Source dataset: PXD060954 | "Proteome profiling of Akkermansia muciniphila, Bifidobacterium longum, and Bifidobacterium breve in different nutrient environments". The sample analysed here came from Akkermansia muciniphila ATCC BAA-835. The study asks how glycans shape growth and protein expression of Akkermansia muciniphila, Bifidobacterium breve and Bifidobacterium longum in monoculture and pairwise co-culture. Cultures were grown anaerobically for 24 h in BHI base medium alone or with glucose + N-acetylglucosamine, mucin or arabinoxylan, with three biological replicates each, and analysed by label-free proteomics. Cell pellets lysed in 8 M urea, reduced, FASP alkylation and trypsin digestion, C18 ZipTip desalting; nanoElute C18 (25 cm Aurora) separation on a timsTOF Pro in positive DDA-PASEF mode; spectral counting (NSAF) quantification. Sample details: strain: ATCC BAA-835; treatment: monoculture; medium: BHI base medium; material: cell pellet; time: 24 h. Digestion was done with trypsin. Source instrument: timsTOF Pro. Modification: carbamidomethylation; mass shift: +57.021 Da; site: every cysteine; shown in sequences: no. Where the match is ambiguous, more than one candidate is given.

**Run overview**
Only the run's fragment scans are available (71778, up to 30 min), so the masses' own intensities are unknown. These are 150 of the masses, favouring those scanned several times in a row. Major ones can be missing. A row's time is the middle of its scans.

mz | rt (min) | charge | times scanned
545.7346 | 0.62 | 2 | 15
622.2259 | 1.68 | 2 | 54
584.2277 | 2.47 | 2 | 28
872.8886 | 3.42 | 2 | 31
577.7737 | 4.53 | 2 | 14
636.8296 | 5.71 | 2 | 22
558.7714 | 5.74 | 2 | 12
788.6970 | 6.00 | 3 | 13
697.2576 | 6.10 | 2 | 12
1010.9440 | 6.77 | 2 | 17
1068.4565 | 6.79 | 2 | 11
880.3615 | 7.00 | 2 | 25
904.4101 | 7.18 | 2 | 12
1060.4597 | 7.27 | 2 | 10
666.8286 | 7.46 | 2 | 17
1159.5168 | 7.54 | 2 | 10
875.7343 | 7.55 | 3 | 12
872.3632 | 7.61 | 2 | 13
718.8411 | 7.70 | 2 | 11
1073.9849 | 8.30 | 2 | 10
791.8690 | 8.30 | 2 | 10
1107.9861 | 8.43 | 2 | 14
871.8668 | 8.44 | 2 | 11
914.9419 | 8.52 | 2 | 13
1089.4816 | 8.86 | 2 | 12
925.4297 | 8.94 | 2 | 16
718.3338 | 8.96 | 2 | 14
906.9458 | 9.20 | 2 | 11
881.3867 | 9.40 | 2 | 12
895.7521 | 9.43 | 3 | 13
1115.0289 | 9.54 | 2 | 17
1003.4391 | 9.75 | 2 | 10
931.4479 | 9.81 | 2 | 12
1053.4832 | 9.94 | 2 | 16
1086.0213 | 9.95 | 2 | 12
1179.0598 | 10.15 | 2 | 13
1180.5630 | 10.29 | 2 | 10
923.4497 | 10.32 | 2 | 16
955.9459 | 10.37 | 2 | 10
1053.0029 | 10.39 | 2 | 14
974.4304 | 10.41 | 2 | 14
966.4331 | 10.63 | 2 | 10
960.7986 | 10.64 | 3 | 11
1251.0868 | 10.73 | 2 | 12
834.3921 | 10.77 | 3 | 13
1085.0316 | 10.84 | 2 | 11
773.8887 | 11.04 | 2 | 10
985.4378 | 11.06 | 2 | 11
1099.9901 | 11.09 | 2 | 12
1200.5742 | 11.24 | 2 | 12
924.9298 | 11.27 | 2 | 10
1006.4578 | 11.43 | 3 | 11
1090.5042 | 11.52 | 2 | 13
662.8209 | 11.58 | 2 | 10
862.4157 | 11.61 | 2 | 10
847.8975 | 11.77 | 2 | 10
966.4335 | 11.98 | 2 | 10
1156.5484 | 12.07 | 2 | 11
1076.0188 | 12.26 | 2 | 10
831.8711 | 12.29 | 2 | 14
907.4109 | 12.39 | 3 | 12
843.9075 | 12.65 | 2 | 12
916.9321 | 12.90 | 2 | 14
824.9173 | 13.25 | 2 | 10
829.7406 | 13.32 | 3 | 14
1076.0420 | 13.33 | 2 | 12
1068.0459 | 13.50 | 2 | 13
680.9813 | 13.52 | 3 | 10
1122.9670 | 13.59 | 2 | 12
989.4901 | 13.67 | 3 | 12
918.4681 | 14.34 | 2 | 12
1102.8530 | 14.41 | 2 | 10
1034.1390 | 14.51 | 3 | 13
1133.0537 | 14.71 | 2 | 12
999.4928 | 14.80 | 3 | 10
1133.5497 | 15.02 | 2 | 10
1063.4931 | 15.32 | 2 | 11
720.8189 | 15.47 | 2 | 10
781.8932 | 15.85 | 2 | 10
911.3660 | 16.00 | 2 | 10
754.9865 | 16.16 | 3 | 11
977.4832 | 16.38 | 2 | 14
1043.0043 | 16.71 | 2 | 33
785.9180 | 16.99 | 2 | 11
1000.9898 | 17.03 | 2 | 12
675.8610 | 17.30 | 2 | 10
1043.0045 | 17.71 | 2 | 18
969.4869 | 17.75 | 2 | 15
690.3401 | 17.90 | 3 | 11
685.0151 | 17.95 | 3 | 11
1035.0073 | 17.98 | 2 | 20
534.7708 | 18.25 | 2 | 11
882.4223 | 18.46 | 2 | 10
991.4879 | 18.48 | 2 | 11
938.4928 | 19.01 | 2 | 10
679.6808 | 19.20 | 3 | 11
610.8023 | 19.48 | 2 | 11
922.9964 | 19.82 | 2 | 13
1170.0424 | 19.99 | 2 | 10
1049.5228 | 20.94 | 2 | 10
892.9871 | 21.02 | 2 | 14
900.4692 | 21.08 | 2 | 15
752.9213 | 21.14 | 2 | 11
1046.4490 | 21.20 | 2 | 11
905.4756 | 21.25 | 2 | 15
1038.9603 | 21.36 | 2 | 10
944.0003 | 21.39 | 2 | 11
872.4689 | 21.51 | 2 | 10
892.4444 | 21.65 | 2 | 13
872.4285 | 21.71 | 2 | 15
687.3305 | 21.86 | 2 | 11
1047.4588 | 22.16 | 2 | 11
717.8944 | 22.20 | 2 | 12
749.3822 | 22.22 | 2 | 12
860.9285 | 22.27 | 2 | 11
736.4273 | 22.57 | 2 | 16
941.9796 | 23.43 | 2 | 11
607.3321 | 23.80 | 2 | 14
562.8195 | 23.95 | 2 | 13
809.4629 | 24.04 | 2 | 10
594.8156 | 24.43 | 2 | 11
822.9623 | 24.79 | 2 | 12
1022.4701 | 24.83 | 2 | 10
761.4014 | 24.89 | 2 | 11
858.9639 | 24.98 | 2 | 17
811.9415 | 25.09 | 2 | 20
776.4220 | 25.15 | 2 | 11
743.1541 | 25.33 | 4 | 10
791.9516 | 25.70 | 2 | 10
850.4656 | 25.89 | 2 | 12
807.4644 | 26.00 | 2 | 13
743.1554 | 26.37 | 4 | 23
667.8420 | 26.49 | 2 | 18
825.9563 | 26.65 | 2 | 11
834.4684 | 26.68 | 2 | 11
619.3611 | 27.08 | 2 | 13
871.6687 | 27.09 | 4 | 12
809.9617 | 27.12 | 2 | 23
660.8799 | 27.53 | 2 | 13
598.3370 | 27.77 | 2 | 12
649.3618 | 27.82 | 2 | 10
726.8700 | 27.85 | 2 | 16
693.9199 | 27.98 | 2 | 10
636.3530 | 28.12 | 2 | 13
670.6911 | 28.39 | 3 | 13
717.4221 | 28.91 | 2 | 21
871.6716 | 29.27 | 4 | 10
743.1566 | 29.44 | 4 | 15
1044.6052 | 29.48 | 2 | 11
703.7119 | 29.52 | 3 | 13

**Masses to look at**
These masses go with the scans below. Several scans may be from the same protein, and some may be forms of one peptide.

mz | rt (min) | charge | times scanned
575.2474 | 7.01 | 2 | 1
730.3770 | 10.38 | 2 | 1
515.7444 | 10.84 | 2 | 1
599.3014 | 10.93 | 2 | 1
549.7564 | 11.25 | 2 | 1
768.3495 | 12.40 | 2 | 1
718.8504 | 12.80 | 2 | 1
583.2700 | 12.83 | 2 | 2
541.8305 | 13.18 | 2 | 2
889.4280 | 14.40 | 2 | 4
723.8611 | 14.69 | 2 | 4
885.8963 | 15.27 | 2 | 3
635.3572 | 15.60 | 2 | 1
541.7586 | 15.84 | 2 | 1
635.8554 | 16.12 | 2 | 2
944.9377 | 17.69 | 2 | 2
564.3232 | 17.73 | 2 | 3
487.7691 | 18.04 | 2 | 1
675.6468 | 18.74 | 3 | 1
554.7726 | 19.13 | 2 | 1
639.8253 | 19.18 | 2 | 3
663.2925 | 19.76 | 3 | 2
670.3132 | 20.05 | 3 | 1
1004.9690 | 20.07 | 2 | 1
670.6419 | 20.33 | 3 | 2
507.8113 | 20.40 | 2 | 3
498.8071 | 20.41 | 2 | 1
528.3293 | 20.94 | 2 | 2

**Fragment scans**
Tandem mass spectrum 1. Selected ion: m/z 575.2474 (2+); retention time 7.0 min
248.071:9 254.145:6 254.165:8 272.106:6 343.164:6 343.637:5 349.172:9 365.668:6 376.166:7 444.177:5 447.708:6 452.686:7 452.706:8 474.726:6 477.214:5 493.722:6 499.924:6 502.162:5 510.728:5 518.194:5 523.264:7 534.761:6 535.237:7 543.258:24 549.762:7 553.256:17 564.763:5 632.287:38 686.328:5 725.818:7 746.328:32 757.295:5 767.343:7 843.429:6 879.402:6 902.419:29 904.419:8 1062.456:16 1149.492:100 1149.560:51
Peptide: SCGVNPADSDK, probability 99%
Fragment ions: 349.172 [y3]; 535.237 [y5]; 632.287 [y6]; 746.328 [y7]; 902.419 [y9]; 1062.456 [y10]; 248.071 [b2]; 518.194 [b5]

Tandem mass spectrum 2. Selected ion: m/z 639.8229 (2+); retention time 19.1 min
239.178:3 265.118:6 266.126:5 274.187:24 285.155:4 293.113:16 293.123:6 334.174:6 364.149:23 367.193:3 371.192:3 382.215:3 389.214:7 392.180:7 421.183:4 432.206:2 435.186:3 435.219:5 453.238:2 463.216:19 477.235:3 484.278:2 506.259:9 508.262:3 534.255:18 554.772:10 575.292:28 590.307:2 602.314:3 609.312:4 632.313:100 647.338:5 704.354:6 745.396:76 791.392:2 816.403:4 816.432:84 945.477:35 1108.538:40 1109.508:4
Peptide: AVYEALGWDVR, probability 99%
Fragment ions: 274.187 [y2]; 389.214 [y3]; 575.292 [y4]; 632.313 [y5]; 745.396 [y6]; 816.432 [y7]; 945.477 [y8]; 1108.538 [y9]; 554.772 [y9 2+]; 334.174 [b3]; 463.216 [b4]; 534.255 [b5]; 647.338 [b6]; 704.354 [b7]; 435.219 [a4]; 506.259 [a5]; 265.118 [internal YE-CO]; 293.113 [internal YE]; 364.149 [internal YEA]; 371.192 [internal EALG]; 392.180 [internal VYE]; 477.235 [internal YEAL]

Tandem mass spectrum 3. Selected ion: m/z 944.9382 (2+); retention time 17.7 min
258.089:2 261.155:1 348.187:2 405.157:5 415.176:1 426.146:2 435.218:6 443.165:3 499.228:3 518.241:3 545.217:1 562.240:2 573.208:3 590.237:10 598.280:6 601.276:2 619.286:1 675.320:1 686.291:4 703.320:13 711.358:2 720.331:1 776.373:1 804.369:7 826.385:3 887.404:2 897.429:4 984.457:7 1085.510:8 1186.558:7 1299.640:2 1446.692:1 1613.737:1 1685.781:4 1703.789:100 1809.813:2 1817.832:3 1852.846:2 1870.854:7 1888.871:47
Peptide: ANPCFLTTSADLYSSNK, probability 99%
Fragment ions: 261.155 [y2]; 348.187 [y3]; 435.218 [y4]; 598.280 [y5]; 711.358 [y6]; 826.385 [y7]; 897.429 [y8]; 984.457 [y9]; 1085.510 [y10]; 1186.558 [y11]; 1299.640 [y12]; 1703.789 [y15]; 1817.832 [y16]; 443.165 [b4]; 590.237 [b5]; 703.320 [b6]; 804.369 [b7]; 1685.781 [y15-H2O]; 426.146 [b4-NH3]; 573.208 [b5-NH3]; 686.291 [b6-NH3]; 887.404 [b8-H2O]; 415.176 [a4]; 562.240 [a5]; 776.373 [a7]; 1888.871 [p]; 258.089 [internal PC]; 405.157 [internal PCF]; 518.241 [internal PCFL]; 619.286 [internal PCFLT]; 720.331 [internal PCFLTT]

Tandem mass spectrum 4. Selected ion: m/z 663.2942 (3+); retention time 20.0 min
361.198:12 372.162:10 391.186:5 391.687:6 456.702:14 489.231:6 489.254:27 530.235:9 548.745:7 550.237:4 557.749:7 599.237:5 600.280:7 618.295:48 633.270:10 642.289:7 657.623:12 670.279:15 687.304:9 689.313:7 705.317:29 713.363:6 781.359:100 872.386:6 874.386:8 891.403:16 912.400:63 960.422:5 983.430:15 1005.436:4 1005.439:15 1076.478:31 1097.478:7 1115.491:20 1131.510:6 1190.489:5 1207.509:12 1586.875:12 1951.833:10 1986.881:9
Peptide: EKDFNAWNAMYEQWR, probability 99%
Fragment ions: 361.198 [y2]; 489.254 [y3]; 618.295 [y4]; 781.359 [y5]; 391.186 [y5 2+]; 912.400 [y6]; 456.702 [y6 2+]; 983.430 [y7]; 1097.478 [y8]; 642.289 [y9 2+]; 705.317 [b6]; 891.403 [b7]; 1005.439 [b8]; 1076.478 [b9]; 1207.509 [b10]; 600.280 [y4-H2O]; 633.270 [y9-H2O 2+]; 687.304 [b6-H2O]; 530.235 [b9-NH3 2+]; 1190.489 [b10-NH3]; 657.623 [p-NH3 3+]; 372.162 [internal NAW]

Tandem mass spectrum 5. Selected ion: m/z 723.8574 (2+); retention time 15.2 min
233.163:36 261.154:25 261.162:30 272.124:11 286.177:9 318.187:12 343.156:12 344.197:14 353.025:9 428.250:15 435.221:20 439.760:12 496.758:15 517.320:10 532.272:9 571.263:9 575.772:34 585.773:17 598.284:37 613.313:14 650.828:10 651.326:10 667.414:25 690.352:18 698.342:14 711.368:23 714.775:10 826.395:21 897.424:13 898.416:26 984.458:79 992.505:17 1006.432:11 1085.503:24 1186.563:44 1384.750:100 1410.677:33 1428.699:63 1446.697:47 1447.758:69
Compared with scan 3, the neutral mass is about 442.16 Da lighter. Recurring here: that scan's y2, y4, y5, y6, y7, y8, y9 and y10. Shifted by that mass: that scan's b6 to 261.162 (b2 here).
Peptide: FLTTSADLYSSNK, probability 99%
Fragment ions: 261.154 [y2]; 435.221 [y4]; 598.284 [y5]; 711.368 [y6]; 826.395 [y7]; 897.424 [y8]; 984.458 [y9]; 1085.503 [y10]; 261.162 [b2]; 1186.563 [b11]; 344.197 [b3-H2O]; 532.272 [b5-H2O]; 233.163 [a2]

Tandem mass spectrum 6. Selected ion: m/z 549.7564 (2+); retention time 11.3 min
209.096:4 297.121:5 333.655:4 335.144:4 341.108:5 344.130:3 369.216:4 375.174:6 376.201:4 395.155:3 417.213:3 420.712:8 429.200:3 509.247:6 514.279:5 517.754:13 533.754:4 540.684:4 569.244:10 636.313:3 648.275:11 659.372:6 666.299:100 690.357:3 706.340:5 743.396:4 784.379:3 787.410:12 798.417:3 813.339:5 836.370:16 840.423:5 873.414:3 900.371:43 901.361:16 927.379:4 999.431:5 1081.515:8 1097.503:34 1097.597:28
Peptide: VVSM[Oxidation]PSFCR, probability 99%
Fragment ions: 335.144 [y2]; 569.244 [y4]; 666.299 [y5]; 333.655 [y5 2+]; 813.339 [y6]; 900.371 [y7]; 999.431 [y8]; 836.370 [y7-CH4SO]; 517.754 [p-CH4SO 2+]

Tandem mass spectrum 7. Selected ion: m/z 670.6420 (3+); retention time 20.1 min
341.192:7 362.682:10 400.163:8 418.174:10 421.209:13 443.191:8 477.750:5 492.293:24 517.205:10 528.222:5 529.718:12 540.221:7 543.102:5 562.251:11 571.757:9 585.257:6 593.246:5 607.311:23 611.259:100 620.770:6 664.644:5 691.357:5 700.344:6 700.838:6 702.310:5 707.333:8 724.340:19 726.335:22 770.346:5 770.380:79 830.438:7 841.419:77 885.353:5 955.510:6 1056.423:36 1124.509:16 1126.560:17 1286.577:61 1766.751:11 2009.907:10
Peptide: EHAMAAICN[Deamidated]GIAYDGLFR, probability 95%
Fragment ions: 492.293 [y4]; 607.311 [y5]; 770.380 [y6]; 841.419 [y7]; 421.209 [y7 2+]; 477.750 [y8 2+]; 1126.560 [y10]; 1286.577 [y11]; 700.344 [y12 2+]; 540.221 [b5]; 611.259 [b6]; 724.340 [b7]; 362.682 [b7 2+]; 1056.423 [b10]; 585.257 [b11 2+]; 620.770 [b12 2+]; 702.310 [b13 2+]; 593.246 [b6-H2O]; 664.644 [p-H2O 3+]; 2009.907 [p]

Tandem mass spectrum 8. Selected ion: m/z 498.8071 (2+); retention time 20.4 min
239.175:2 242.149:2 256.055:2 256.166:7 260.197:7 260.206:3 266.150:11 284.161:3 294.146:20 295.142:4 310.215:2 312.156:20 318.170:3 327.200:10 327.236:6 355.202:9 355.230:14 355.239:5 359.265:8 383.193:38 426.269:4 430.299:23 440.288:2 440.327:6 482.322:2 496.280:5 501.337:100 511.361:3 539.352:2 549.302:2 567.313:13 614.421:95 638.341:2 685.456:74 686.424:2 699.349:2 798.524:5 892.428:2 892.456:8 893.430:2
Peptide: [Glu->pyro-Glu]-ESLALAAVLK, probability 55% / [Glu->pyro-Glu]-ESIALAAVLK, probability 20%
The I/L forms fit the peaks equally well.
Fragment ions (first sequence): 260.197 [y2]; 359.265 [y3]; 430.299 [y4]; 501.337 [y5]; 614.421 [y6]; 685.456 [y7]; 312.156 [b3]; 383.193 [b4]; 496.280 [b5]; 567.313 [b6]; 638.341 [b7]; 294.146 [b3-H2O]; 549.302 [b6-H2O]; 284.161 [a3]; 242.149 [internal AAV]; 256.166 [internal ALA]; 327.200 [internal ALAA]

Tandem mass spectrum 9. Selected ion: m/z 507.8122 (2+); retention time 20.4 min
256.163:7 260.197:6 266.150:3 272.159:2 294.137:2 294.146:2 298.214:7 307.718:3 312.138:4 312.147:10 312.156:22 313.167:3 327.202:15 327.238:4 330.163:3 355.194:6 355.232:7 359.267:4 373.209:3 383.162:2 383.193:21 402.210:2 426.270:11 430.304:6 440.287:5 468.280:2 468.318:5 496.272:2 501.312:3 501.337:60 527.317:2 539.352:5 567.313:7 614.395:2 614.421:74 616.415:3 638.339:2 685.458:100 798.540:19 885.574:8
Peptide: ESLALAAVLK, probability 60% / ESIALAAVLK, probability 35%
The I/L forms fit the peaks equally well.
Fragment ions (first sequence): 260.197 [y2]; 359.267 [y3]; 430.304 [y4]; 501.337 [y5]; 614.421 [y6]; 307.718 [y6 2+]; 685.458 [y7]; 798.540 [y8]; 885.574 [y9]; 330.163 [b3]; 312.156 [b3-H2O]; 383.193 [b4-H2O]; 496.272 [b5-H2O]; 567.313 [b6-H2O]; 638.339 [b7-H2O]; 256.163 [internal ALA]; 272.159 [internal SLA]; 298.214 [internal LAL]; 327.202 [internal ALAA]; 355.232 [internal LAAV]

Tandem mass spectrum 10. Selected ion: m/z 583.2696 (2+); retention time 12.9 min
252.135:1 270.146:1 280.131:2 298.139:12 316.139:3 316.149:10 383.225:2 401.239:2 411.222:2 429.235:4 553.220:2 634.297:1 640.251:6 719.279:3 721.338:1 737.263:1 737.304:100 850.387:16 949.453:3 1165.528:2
Peptide: ESVLPSSCMR, probability 99%
Fragment ions: 553.220 [y4]; 640.251 [y5]; 737.304 [y6]; 850.387 [y7]; 949.453 [y8]; 316.149 [b3]; 429.235 [b4]; 298.139 [b3-H2O]; 411.222 [b4-H2O]; 401.239 [a4]; 1165.528 [p]

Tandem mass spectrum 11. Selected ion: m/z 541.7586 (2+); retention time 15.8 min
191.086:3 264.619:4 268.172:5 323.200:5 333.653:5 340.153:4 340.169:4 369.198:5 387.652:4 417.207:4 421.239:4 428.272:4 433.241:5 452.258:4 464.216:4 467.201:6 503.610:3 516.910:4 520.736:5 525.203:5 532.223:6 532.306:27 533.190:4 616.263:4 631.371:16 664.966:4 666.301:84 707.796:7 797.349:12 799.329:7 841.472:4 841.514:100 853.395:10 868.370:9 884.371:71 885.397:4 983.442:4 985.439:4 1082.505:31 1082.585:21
Relative to scan 6, this peptide measures about 16.00 Da lighter. The peaks in common include scan 6's y5 and y5 2+. Moved by the same mass: that scan's y6 to 797.349, y7 to 884.371, y8 to 983.442.
Peptide: VVSMPSFCR, probability 99%
Fragment ions: 666.301 [y5]; 333.653 [y5 2+]; 797.349 [y6]; 884.371 [y7]; 983.442 [y8]; 1082.505 [p]
Further peaks fit a co-eluting peptide: LEPLVVSAAGK, charge 2, m/z 542.32; its peaks: 433.241 [y5]; 532.306 [y6]; 631.371 [y7]; 841.514 [y9]

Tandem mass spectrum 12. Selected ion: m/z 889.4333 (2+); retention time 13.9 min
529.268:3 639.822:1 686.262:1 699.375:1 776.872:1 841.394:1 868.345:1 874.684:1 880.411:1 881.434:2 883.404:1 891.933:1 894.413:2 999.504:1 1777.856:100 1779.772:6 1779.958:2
Peptide: LQEEAHANWGIPAGER, probability 90%
Fragment ions: 529.268 [y5]; 699.375 [y7]; 999.504 [y9]; 639.822 [y12 2+]; 1777.856 [p]

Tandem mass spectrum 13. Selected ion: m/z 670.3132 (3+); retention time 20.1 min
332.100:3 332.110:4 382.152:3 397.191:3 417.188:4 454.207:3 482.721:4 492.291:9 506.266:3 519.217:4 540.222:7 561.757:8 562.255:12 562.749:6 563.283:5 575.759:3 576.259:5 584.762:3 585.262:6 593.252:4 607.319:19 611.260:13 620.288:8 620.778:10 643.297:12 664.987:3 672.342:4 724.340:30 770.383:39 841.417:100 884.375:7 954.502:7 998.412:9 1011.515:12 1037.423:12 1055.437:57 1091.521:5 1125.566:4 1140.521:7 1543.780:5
Relative to scan 7, the neutral mass is about 0.99 Da lighter. Shared peaks include scan 7's b5, b6, b7, y4, y5, y6 and y7. Moved by the same mass, divided by the ion's charge: scan 7's b10 to 1055.437, b11 2+ to 584.762, b12 2+ to 620.288, y10 to 1125.566.
Peptide: EHAMAAICNGIAYDGLFR, probability 99%
Fragment ions: 492.291 [y4]; 607.319 [y5]; 770.383 [y6]; 841.417 [y7]; 954.502 [y8]; 1011.515 [y9]; 506.266 [y9 2+]; 1125.566 [y10]; 563.283 [y10 2+]; 643.297 [y11 2+]; 540.222 [b5]; 611.260 [b6]; 724.340 [b7]; 884.375 [b8]; 998.412 [b9]; 1055.437 [b10]; 584.762 [b11 2+]; 620.288 [b12 2+]; 593.252 [b6-H2O]; 1037.423 [b10-H2O]; 519.217 [b10-H2O 2+]; 575.759 [b11-H2O 2+]; 576.259 [b11-NH3 2+]; 332.100 [internal CNG]

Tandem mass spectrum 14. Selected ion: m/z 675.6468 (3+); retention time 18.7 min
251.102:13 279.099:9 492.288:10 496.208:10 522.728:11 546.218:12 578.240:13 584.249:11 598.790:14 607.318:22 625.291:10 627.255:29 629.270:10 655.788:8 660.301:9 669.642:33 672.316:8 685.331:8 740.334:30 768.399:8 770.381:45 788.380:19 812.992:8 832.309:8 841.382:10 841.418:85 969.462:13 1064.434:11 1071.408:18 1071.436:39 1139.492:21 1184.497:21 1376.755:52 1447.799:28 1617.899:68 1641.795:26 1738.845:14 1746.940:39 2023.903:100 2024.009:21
Against scan 13, this peptide measures about 16.00 Da heavier. The peaks in common include that scan's y4, y5, y6 and y7. Shifted by that mass: scan 13's b6 to 627.255, b7 to 740.334, b10 to 1071.436.
Peptide: EHAM[Oxidation]AAICNGIAYDGLFR, probability 90%
Fragment ions: 492.288 [y4]; 607.318 [y5]; 770.381 [y6]; 841.418 [y7]; 627.255 [b6]; 740.334 [b7]; 1071.436 [b10]; 1184.497 [b11]; 584.249 [b11-NH3 2+]; 669.642 [p-H2O 3+]

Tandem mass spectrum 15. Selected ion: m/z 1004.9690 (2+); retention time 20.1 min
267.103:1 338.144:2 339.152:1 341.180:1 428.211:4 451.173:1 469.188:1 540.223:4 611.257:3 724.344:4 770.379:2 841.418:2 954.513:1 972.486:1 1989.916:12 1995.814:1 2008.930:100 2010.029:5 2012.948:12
The same neutral mass as scan 13, in a different charge state and at about the same time. The peaks in common include that scan's b5, b6, b7, y6, y7 and y8.
Peptide: EHAMAAICNGIAYDGLFR, probability 90%
Fragment ions: 770.379 [y6]; 841.418 [y7]; 954.513 [y8]; 338.144 [b3]; 469.188 [b4]; 540.223 [b5]; 611.257 [b6]; 724.344 [b7]; 451.173 [b4-H2O]; 2008.930 [p]

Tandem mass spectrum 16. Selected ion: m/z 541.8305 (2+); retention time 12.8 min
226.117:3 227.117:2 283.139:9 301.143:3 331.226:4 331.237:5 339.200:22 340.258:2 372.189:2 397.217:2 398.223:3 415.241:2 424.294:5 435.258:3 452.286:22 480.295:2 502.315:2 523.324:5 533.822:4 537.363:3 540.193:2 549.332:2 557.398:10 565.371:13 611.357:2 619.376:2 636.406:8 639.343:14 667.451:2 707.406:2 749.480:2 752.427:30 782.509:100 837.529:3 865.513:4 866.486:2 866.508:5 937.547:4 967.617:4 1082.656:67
Peptide: N[Deamidated]GKPQLIIAK, probability 99%
Fragment ions: 331.237 [y3]; 557.398 [y5]; 782.509 [y7]; 967.617 [y9]; 639.343 [b6]; 752.427 [b7]; 865.513 [b8]; 283.139 [b3-H2O]; 1082.656 [p]; 226.117 [internal PQ]; 339.200 [internal PQL]; 340.258 [internal LII]; 452.286 [internal PQLI]; 565.371 [internal PQLII]; 636.406 [internal PQLIIA]

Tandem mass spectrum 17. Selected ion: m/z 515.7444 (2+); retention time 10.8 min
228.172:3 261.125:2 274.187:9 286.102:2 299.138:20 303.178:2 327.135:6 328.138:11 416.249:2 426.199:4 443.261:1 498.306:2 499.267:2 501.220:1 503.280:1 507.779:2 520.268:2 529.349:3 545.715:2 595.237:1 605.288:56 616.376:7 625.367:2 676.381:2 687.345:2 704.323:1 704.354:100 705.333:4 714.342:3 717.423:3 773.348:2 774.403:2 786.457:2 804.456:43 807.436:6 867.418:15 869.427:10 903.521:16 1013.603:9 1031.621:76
Peptide: YYVSEDVR, probability 99%
Fragment ions: 274.187 [y2]; 605.288 [y5]; 704.354 [y6]; 867.418 [y7]; 327.135 [b2]; 426.199 [b3]; 299.138 [a2]

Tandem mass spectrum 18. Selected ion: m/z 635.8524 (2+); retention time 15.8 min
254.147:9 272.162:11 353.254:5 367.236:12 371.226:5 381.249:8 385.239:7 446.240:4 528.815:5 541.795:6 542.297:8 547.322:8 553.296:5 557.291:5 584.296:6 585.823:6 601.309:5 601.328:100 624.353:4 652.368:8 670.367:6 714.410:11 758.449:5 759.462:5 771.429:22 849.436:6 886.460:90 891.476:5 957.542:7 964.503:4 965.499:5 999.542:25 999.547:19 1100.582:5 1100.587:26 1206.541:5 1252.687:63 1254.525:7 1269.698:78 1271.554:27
Peptide: VATLN[Deamidated]GIPVETR, probability 99%
Fragment ions: 601.328 [y5]; 714.410 [y6]; 771.429 [y7]; 886.460 [y8]; 999.547 [y9]; 1100.587 [y10]; 272.162 [b3]; 385.239 [b4]; 557.291 [b6]; 670.367 [b7]; 584.296 [y5-NH3]; 541.795 [y10-H2O 2+]; 254.147 [b3-H2O]; 367.236 [b4-H2O]; 652.368 [b7-H2O]

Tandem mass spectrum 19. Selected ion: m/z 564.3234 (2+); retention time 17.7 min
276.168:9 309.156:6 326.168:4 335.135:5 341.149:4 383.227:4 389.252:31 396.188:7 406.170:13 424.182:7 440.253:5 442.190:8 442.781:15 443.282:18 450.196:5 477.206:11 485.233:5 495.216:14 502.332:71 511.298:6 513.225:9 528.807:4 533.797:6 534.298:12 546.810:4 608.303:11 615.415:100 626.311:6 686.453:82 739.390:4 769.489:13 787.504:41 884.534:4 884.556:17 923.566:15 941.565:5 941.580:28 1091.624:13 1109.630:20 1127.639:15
Peptide: ADGPTALILTR, probability 99%
Fragment ions: 276.168 [y2]; 389.252 [y3]; 502.332 [y4]; 615.415 [y5]; 686.453 [y6]; 787.504 [y7]; 884.556 [y8]; 442.781 [y8 2+]; 941.580 [y9]; 528.807 [y10 2+]; 341.149 [b4]; 442.190 [b5]; 513.225 [b6]; 626.311 [b7]; 739.390 [b8]; 769.489 [y7-H2O]; 923.566 [y9-H2O]; 424.182 [b5-H2O]; 495.216 [b6-H2O]; 608.303 [b7-H2O]; 485.233 [a6]; 1127.639 [p]; 383.227 [internal PTAL]

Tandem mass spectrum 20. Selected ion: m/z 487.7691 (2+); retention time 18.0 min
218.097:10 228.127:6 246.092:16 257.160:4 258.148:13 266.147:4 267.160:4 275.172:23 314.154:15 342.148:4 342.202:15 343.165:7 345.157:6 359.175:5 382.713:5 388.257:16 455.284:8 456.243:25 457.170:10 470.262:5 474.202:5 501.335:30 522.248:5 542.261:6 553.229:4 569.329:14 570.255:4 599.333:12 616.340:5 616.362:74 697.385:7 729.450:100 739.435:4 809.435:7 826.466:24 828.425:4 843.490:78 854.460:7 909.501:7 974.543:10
Peptide: MNLDLLQK, probability 99%
Fragment ions: 275.172 [y2]; 388.257 [y3]; 501.335 [y4]; 616.362 [y5]; 729.450 [y6]; 843.490 [y7]; 246.092 [b2]; 359.175 [b3]; 474.202 [b4]; 828.425 [b7]; 257.160 [y2-H2O]; 258.148 [y2-NH3]; 599.333 [y5-NH3]; 826.466 [y7-NH3]; 342.148 [b3-NH3]; 457.170 [b4-NH3]; 570.255 [b5-NH3]; 218.097 [a2]; 342.202 [internal LDL]; 455.284 [internal LDLL]; 456.243 [internal NLDL]; 470.262 [internal DLLQ]

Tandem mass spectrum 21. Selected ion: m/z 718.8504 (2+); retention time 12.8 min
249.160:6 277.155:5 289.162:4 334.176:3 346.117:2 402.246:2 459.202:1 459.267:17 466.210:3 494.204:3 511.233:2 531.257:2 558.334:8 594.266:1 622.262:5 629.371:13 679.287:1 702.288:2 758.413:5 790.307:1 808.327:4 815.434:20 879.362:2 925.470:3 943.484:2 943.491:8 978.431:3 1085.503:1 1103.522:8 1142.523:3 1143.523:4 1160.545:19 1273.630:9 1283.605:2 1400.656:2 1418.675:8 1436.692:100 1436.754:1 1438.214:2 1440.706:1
Peptide: YLGCQGEAVGINR, probability 99%
Fragment ions: 289.162 [y2]; 402.246 [y3]; 459.267 [y4]; 558.334 [y5]; 629.371 [y6]; 758.413 [y7]; 815.434 [y8]; 943.491 [y9]; 1103.522 [y10]; 1160.545 [y11]; 1273.630 [y12]; 277.155 [b2]; 334.176 [b3]; 494.204 [b4]; 622.262 [b5]; 679.287 [b6]; 808.327 [b7]; 879.362 [b8]; 978.431 [b9]; 1085.503 [y10-H2O]; 1142.523 [y11-H2O]; 1143.523 [y11-NH3]; 249.160 [a2]; 466.210 [a4]; 594.266 [a5]; 1436.692 [p]; 346.117 [internal GCQ]; 459.202 [internal LGCQ]

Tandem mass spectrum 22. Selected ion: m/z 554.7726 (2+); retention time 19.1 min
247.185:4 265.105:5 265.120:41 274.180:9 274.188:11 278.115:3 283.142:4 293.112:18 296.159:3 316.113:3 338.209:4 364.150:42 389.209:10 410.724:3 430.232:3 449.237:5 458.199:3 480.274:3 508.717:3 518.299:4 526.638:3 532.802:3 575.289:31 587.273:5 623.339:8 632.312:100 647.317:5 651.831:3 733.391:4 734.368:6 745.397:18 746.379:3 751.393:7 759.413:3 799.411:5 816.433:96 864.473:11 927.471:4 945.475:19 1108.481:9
Relative to scan 2, this peptide measures about 170.10 Da lighter. The peaks in common include that scan's y2, y3, y4, y5, y6, y7 and y8. Moved by the same mass: that scan's b4 to 293.112 (b2 here), b5 to 364.150 (b3 here).
Peptide: YEALGWDVR, probability 99%
Fragment ions: 274.188 [y2]; 389.209 [y3]; 575.289 [y4]; 632.312 [y5]; 745.397 [y6]; 816.433 [y7]; 945.475 [y8]; 293.112 [b2]; 364.150 [b3]; 799.411 [y7-NH3]; 927.471 [y8-H2O]; 265.120 [a2]; 458.199 [internal GWDV]

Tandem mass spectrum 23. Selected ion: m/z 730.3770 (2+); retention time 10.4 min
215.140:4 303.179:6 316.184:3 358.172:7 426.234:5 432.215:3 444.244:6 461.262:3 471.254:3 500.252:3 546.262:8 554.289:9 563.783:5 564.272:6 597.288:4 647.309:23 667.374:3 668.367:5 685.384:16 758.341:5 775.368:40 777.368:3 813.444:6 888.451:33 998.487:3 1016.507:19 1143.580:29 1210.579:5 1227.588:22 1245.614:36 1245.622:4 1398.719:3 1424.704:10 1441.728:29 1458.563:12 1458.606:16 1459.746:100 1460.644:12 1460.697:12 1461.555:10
Peptide: TLTQQIQTNEQR, probability 99%
Fragment ions: 303.179 [y2]; 432.215 [y3]; 546.262 [y4]; 647.309 [y5]; 775.368 [y6]; 888.451 [y7]; 1016.507 [y8]; 1245.622 [y10]; 215.140 [b2]; 316.184 [b3]; 444.244 [b4]; 685.384 [b6]; 813.444 [b7]; 758.341 [y6-NH3]; 998.487 [y8-H2O]; 563.783 [y9-H2O 2+]; 564.272 [y9-NH3 2+]; 426.234 [b4-H2O]; 554.289 [b5-H2O]; 667.374 [b6-H2O]; 668.367 [b6-NH3]; 1459.746 [p]; 358.172 [internal TQQ]; 471.254 [internal LTQQ]

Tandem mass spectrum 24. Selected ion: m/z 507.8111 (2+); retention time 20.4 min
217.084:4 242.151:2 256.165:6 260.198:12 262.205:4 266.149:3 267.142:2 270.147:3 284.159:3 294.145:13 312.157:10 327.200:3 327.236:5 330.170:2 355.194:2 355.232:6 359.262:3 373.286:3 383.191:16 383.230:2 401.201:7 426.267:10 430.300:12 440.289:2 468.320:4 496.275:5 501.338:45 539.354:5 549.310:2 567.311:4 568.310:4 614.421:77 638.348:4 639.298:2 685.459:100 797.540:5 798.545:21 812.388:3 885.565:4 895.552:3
Peptide: ESLALAAVLK, probability 60% / ESIALAAVLK, probability 35%
The I/L forms fit the peaks equally well.
Fragment ions (first sequence): 260.198 [y2]; 359.262 [y3]; 430.300 [y4]; 501.338 [y5]; 614.421 [y6]; 685.459 [y7]; 798.545 [y8]; 885.565 [y9]; 217.084 [b2]; 330.170 [b3]; 401.201 [b4]; 312.157 [b3-H2O]; 383.191 [b4-H2O]; 496.275 [b5-H2O]; 567.311 [b6-H2O]; 638.348 [b7-H2O]; 242.151 [internal AAV]; 256.165 [internal ALA]; 327.200 [internal ALAA]; 355.232 [internal LAAV]

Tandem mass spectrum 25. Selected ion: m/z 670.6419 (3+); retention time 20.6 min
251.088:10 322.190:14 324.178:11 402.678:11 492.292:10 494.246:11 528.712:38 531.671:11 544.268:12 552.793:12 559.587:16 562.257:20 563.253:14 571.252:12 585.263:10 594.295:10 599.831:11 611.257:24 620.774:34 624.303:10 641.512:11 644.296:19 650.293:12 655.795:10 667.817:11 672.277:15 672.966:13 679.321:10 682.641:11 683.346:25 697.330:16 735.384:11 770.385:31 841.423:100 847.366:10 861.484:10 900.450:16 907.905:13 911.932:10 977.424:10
The same precursor as scan 7. The peaks in common include that scan's b6, b11 2+, b12 2+, y4, y6 and y7.
Peptide: EHAMAAICN[Deamidated]GIAYDGLFR, probability 75%
Fragment ions: 322.190 [y2]; 492.292 [y4]; 770.385 [y6]; 841.423 [y7]; 611.257 [b6]; 528.712 [b10 2+]; 585.263 [b11 2+]; 620.774 [b12 2+]

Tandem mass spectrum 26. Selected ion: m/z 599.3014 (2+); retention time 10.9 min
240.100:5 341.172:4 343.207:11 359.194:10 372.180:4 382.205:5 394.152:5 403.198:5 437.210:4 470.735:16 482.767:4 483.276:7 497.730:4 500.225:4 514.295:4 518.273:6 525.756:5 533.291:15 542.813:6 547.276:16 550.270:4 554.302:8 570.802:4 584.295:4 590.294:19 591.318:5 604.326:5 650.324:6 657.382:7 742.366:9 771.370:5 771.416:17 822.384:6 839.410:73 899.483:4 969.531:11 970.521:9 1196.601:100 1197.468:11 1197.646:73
Peptide: GSITPGHPEFR, probability 99%
Fragment ions: 742.366 [y6]; 839.410 [y7]; 470.735 [y8 2+]; 570.802 [y10 2+]; 359.194 [b4]; 650.324 [b7]; 822.384 [y7-NH3]; 518.273 [y9-H2O 2+]; 590.294 [p-H2O 2+]

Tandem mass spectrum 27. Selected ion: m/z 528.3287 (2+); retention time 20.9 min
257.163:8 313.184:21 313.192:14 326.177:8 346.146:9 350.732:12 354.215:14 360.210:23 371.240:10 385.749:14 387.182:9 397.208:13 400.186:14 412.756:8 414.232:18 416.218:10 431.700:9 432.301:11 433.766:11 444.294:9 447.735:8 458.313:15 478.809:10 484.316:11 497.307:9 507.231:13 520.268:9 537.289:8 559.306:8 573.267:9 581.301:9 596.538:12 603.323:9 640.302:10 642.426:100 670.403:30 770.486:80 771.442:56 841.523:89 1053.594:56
Peptide: TLAQIAALVR, probability 90%
Fragment ions: 458.313 [y4]; 642.426 [y6]; 770.486 [y7]; 385.749 [y7 2+]; 841.523 [y8]; 414.232 [b4]; 257.163 [y2-NH3]; 412.756 [y8-NH3 2+]; 397.208 [b4-NH3]; 313.184 [internal LAQ]

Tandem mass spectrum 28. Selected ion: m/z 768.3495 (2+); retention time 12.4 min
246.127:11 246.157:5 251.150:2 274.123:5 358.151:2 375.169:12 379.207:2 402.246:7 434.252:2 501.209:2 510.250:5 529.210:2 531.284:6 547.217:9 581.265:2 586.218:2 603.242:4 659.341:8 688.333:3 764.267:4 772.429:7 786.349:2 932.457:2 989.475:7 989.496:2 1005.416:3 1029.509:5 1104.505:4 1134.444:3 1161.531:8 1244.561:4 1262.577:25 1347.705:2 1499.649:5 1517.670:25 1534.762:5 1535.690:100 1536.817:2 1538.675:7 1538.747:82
Peptide: CLTGDGCLQEGVAR, probability 99%
Fragment ions: 246.157 [y2]; 402.246 [y4]; 531.284 [y5]; 659.341 [y6]; 772.429 [y7]; 932.457 [y8]; 989.475 [y9]; 1104.505 [y10]; 1161.531 [y11]; 581.265 [y11 2+]; 1262.577 [y12]; 688.333 [y13 2+]; 274.123 [b2]; 375.169 [b3]; 547.217 [b5]; 764.267 [b7]; 1005.416 [b9]; 1134.444 [b10]; 1244.561 [y12-H2O]; 529.210 [b5-H2O]; 586.218 [b6-H2O]; 246.127 [a2]; 1535.690 [p]

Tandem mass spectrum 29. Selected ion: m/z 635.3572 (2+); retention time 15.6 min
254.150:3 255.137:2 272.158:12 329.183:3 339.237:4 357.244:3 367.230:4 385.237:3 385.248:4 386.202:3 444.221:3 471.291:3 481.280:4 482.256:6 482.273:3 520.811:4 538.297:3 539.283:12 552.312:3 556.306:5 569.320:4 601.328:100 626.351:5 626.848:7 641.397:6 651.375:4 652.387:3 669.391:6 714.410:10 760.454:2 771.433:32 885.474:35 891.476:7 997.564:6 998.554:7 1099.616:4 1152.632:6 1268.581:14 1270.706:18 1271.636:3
Relative to scan 18, the neutral mass is about 0.99 Da lighter. Recurring here: that scan's b3, y5, y6 and y7. Shifted by that mass: that scan's b6 to 556.306, b7 to 669.391, y8 to 885.474, y9 to 998.554, y10 to 1099.616.
Peptide: VATLNGIPVETR, probability 99%
Fragment ions: 601.328 [y5]; 714.410 [y6]; 771.433 [y7]; 885.474 [y8]; 998.554 [y9]; 1099.616 [y10]; 272.158 [b3]; 556.306 [b6]; 669.391 [b7]; 1152.632 [y11-H2O]; 254.150 [b3-H2O]; 367.230 [b4-H2O]; 481.280 [b5-H2O]; 482.256 [b5-NH3]; 538.297 [b6-H2O]; 539.283 [b6-NH3]; 651.375 [b7-H2O]; 641.397 [a7]; 626.351 [p-H2O 2+]; 626.848 [p-NH3 2+]; 329.183 [internal TLN]; 386.202 [internal TLNG]

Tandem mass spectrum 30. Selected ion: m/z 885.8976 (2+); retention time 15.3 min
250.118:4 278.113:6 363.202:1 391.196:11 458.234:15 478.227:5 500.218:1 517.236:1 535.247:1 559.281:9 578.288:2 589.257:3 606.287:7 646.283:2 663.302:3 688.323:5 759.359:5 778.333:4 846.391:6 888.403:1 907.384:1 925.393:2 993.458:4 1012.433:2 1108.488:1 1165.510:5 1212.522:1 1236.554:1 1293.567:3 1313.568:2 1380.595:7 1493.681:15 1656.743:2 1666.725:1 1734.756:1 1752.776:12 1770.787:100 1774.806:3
Peptide: NYLSGAGDFSAETPEGR, probability 99%
Fragment ions: 458.234 [y4]; 559.281 [y5]; 688.323 [y6]; 759.359 [y7]; 846.391 [y8]; 993.458 [y9]; 1108.488 [y10]; 1165.510 [y11]; 1236.554 [y12]; 1293.567 [y13]; 1380.595 [y14]; 1493.681 [y15]; 1656.743 [y16]; 278.113 [b2]; 391.196 [b3]; 478.227 [b4]; 535.247 [b5]; 606.287 [b6]; 663.302 [b7]; 778.333 [b8]; 925.393 [b9]; 1012.433 [b10]; 1212.522 [b12]; 1313.568 [b13]; 517.236 [b5-H2O]; 589.257 [b6-NH3]; 646.283 [b7-NH3]; 907.384 [b9-H2O]; 250.118 [a2]; 363.202 [a3]; 578.288 [a6]; 1770.787 [p]

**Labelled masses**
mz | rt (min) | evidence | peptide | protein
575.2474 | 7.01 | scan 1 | SCGVNPADSDK | Transketolase (B2UNZ8)
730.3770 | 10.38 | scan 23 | TLTQQIQTNEQR | DUF4391 domain-containing protein (B2ULF4)
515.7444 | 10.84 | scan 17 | YYVSEDVR | Transketolase (B2UNZ8)
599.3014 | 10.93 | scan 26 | GSITPGHPEFR | Transketolase (B2UNZ8)
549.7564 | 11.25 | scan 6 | VVSM[Oxidation]PSFCR | Transketolase (B2UNZ8)
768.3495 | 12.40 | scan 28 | CLTGDGCLQEGVAR | Transketolase (B2UNZ8)
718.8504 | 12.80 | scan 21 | YLGCQGEAVGINR | Transketolase (B2UNZ8)
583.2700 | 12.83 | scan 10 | ESVLPSSCMR | Transketolase (B2UNZ8)
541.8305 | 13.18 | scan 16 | N[Deamidated]GKPQLIIAK | Transketolase (B2UNZ8)
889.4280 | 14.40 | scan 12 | LQEEAHANWGIPAGER | Transketolase (B2UNZ8)
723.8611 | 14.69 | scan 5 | FLTTSADLYSSNK | Transketolase (B2UNZ8)
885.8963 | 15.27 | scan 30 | NYLSGAGDFSAETPEGR | Transketolase (B2UNZ8)
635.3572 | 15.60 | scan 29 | VATLNGIPVETR | Transketolase (B2UNZ8)
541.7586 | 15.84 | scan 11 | VVSMPSFCR | Transketolase (B2UNZ8)
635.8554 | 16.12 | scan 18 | VATLN[Deamidated]GIPVETR | Transketolase (B2UNZ8)
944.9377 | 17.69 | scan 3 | ANPCFLTTSADLYSSNK | Transketolase (B2UNZ8)
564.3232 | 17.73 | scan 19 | ADGPTALILTR | Transketolase (B2UNZ8)
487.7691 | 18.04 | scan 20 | MNLDLLQK | Transketolase (B2UNZ8)
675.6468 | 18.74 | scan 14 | EHAM[Oxidation]AAICNGIAYDGLFR | Transketolase (B2UNZ8)
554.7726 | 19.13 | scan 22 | YEALGWDVR | Transketolase (B2UNZ8)
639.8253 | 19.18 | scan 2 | AVYEALGWDVR | Transketolase (B2UNZ8)
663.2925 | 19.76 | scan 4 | EKDFNAWNAMYEQWR | Transketolase (B2UNZ8)
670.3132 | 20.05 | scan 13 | EHAMAAICNGIAYDGLFR | Transketolase (B2UNZ8)
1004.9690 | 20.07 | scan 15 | EHAMAAICNGIAYDGLFR | Transketolase (B2UNZ8)
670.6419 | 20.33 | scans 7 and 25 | EHAMAAICN[Deamidated]GIAYDGLFR | Transketolase (B2UNZ8)
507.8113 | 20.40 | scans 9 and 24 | ESLALAAVLK (I or L uncertain) | Transketolase (B2UNZ8)
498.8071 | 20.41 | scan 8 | [Glu->pyro-Glu]-ESLALAAVLK (uncertain) | Transketolase (B2UNZ8), if the peptide is right
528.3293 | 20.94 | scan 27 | TLAQIAALVR | DUF4391 domain-containing protein (B2ULF4)

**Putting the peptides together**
- Scans 1, 2, 3, 4, 5, 6, 7, 9, 10, 11, 12, 13, 14, 15, 16, 17, 18, 19, 20, 21, 22, 24, 26, 28, 29 and 30: 20 peptides of Transketolase (Amuc_0530, B2UNZ8). These scans cover residues 11-18, 106-116, 163-186, 215-225, 247-256, 280-303, 314-328, 346-356, 383-416, 424-441, 523-533, 536-547, 592-600, 610-619 and 634-646 of its 677 residues. Scans 8 and 25 may belong here too.
- Scans 23 and 27: 2 peptides of DUF4391 domain-containing protein (Amuc_1520, B2ULF4). These scans cover residues 152-163 and 166-175 of its 200 residues.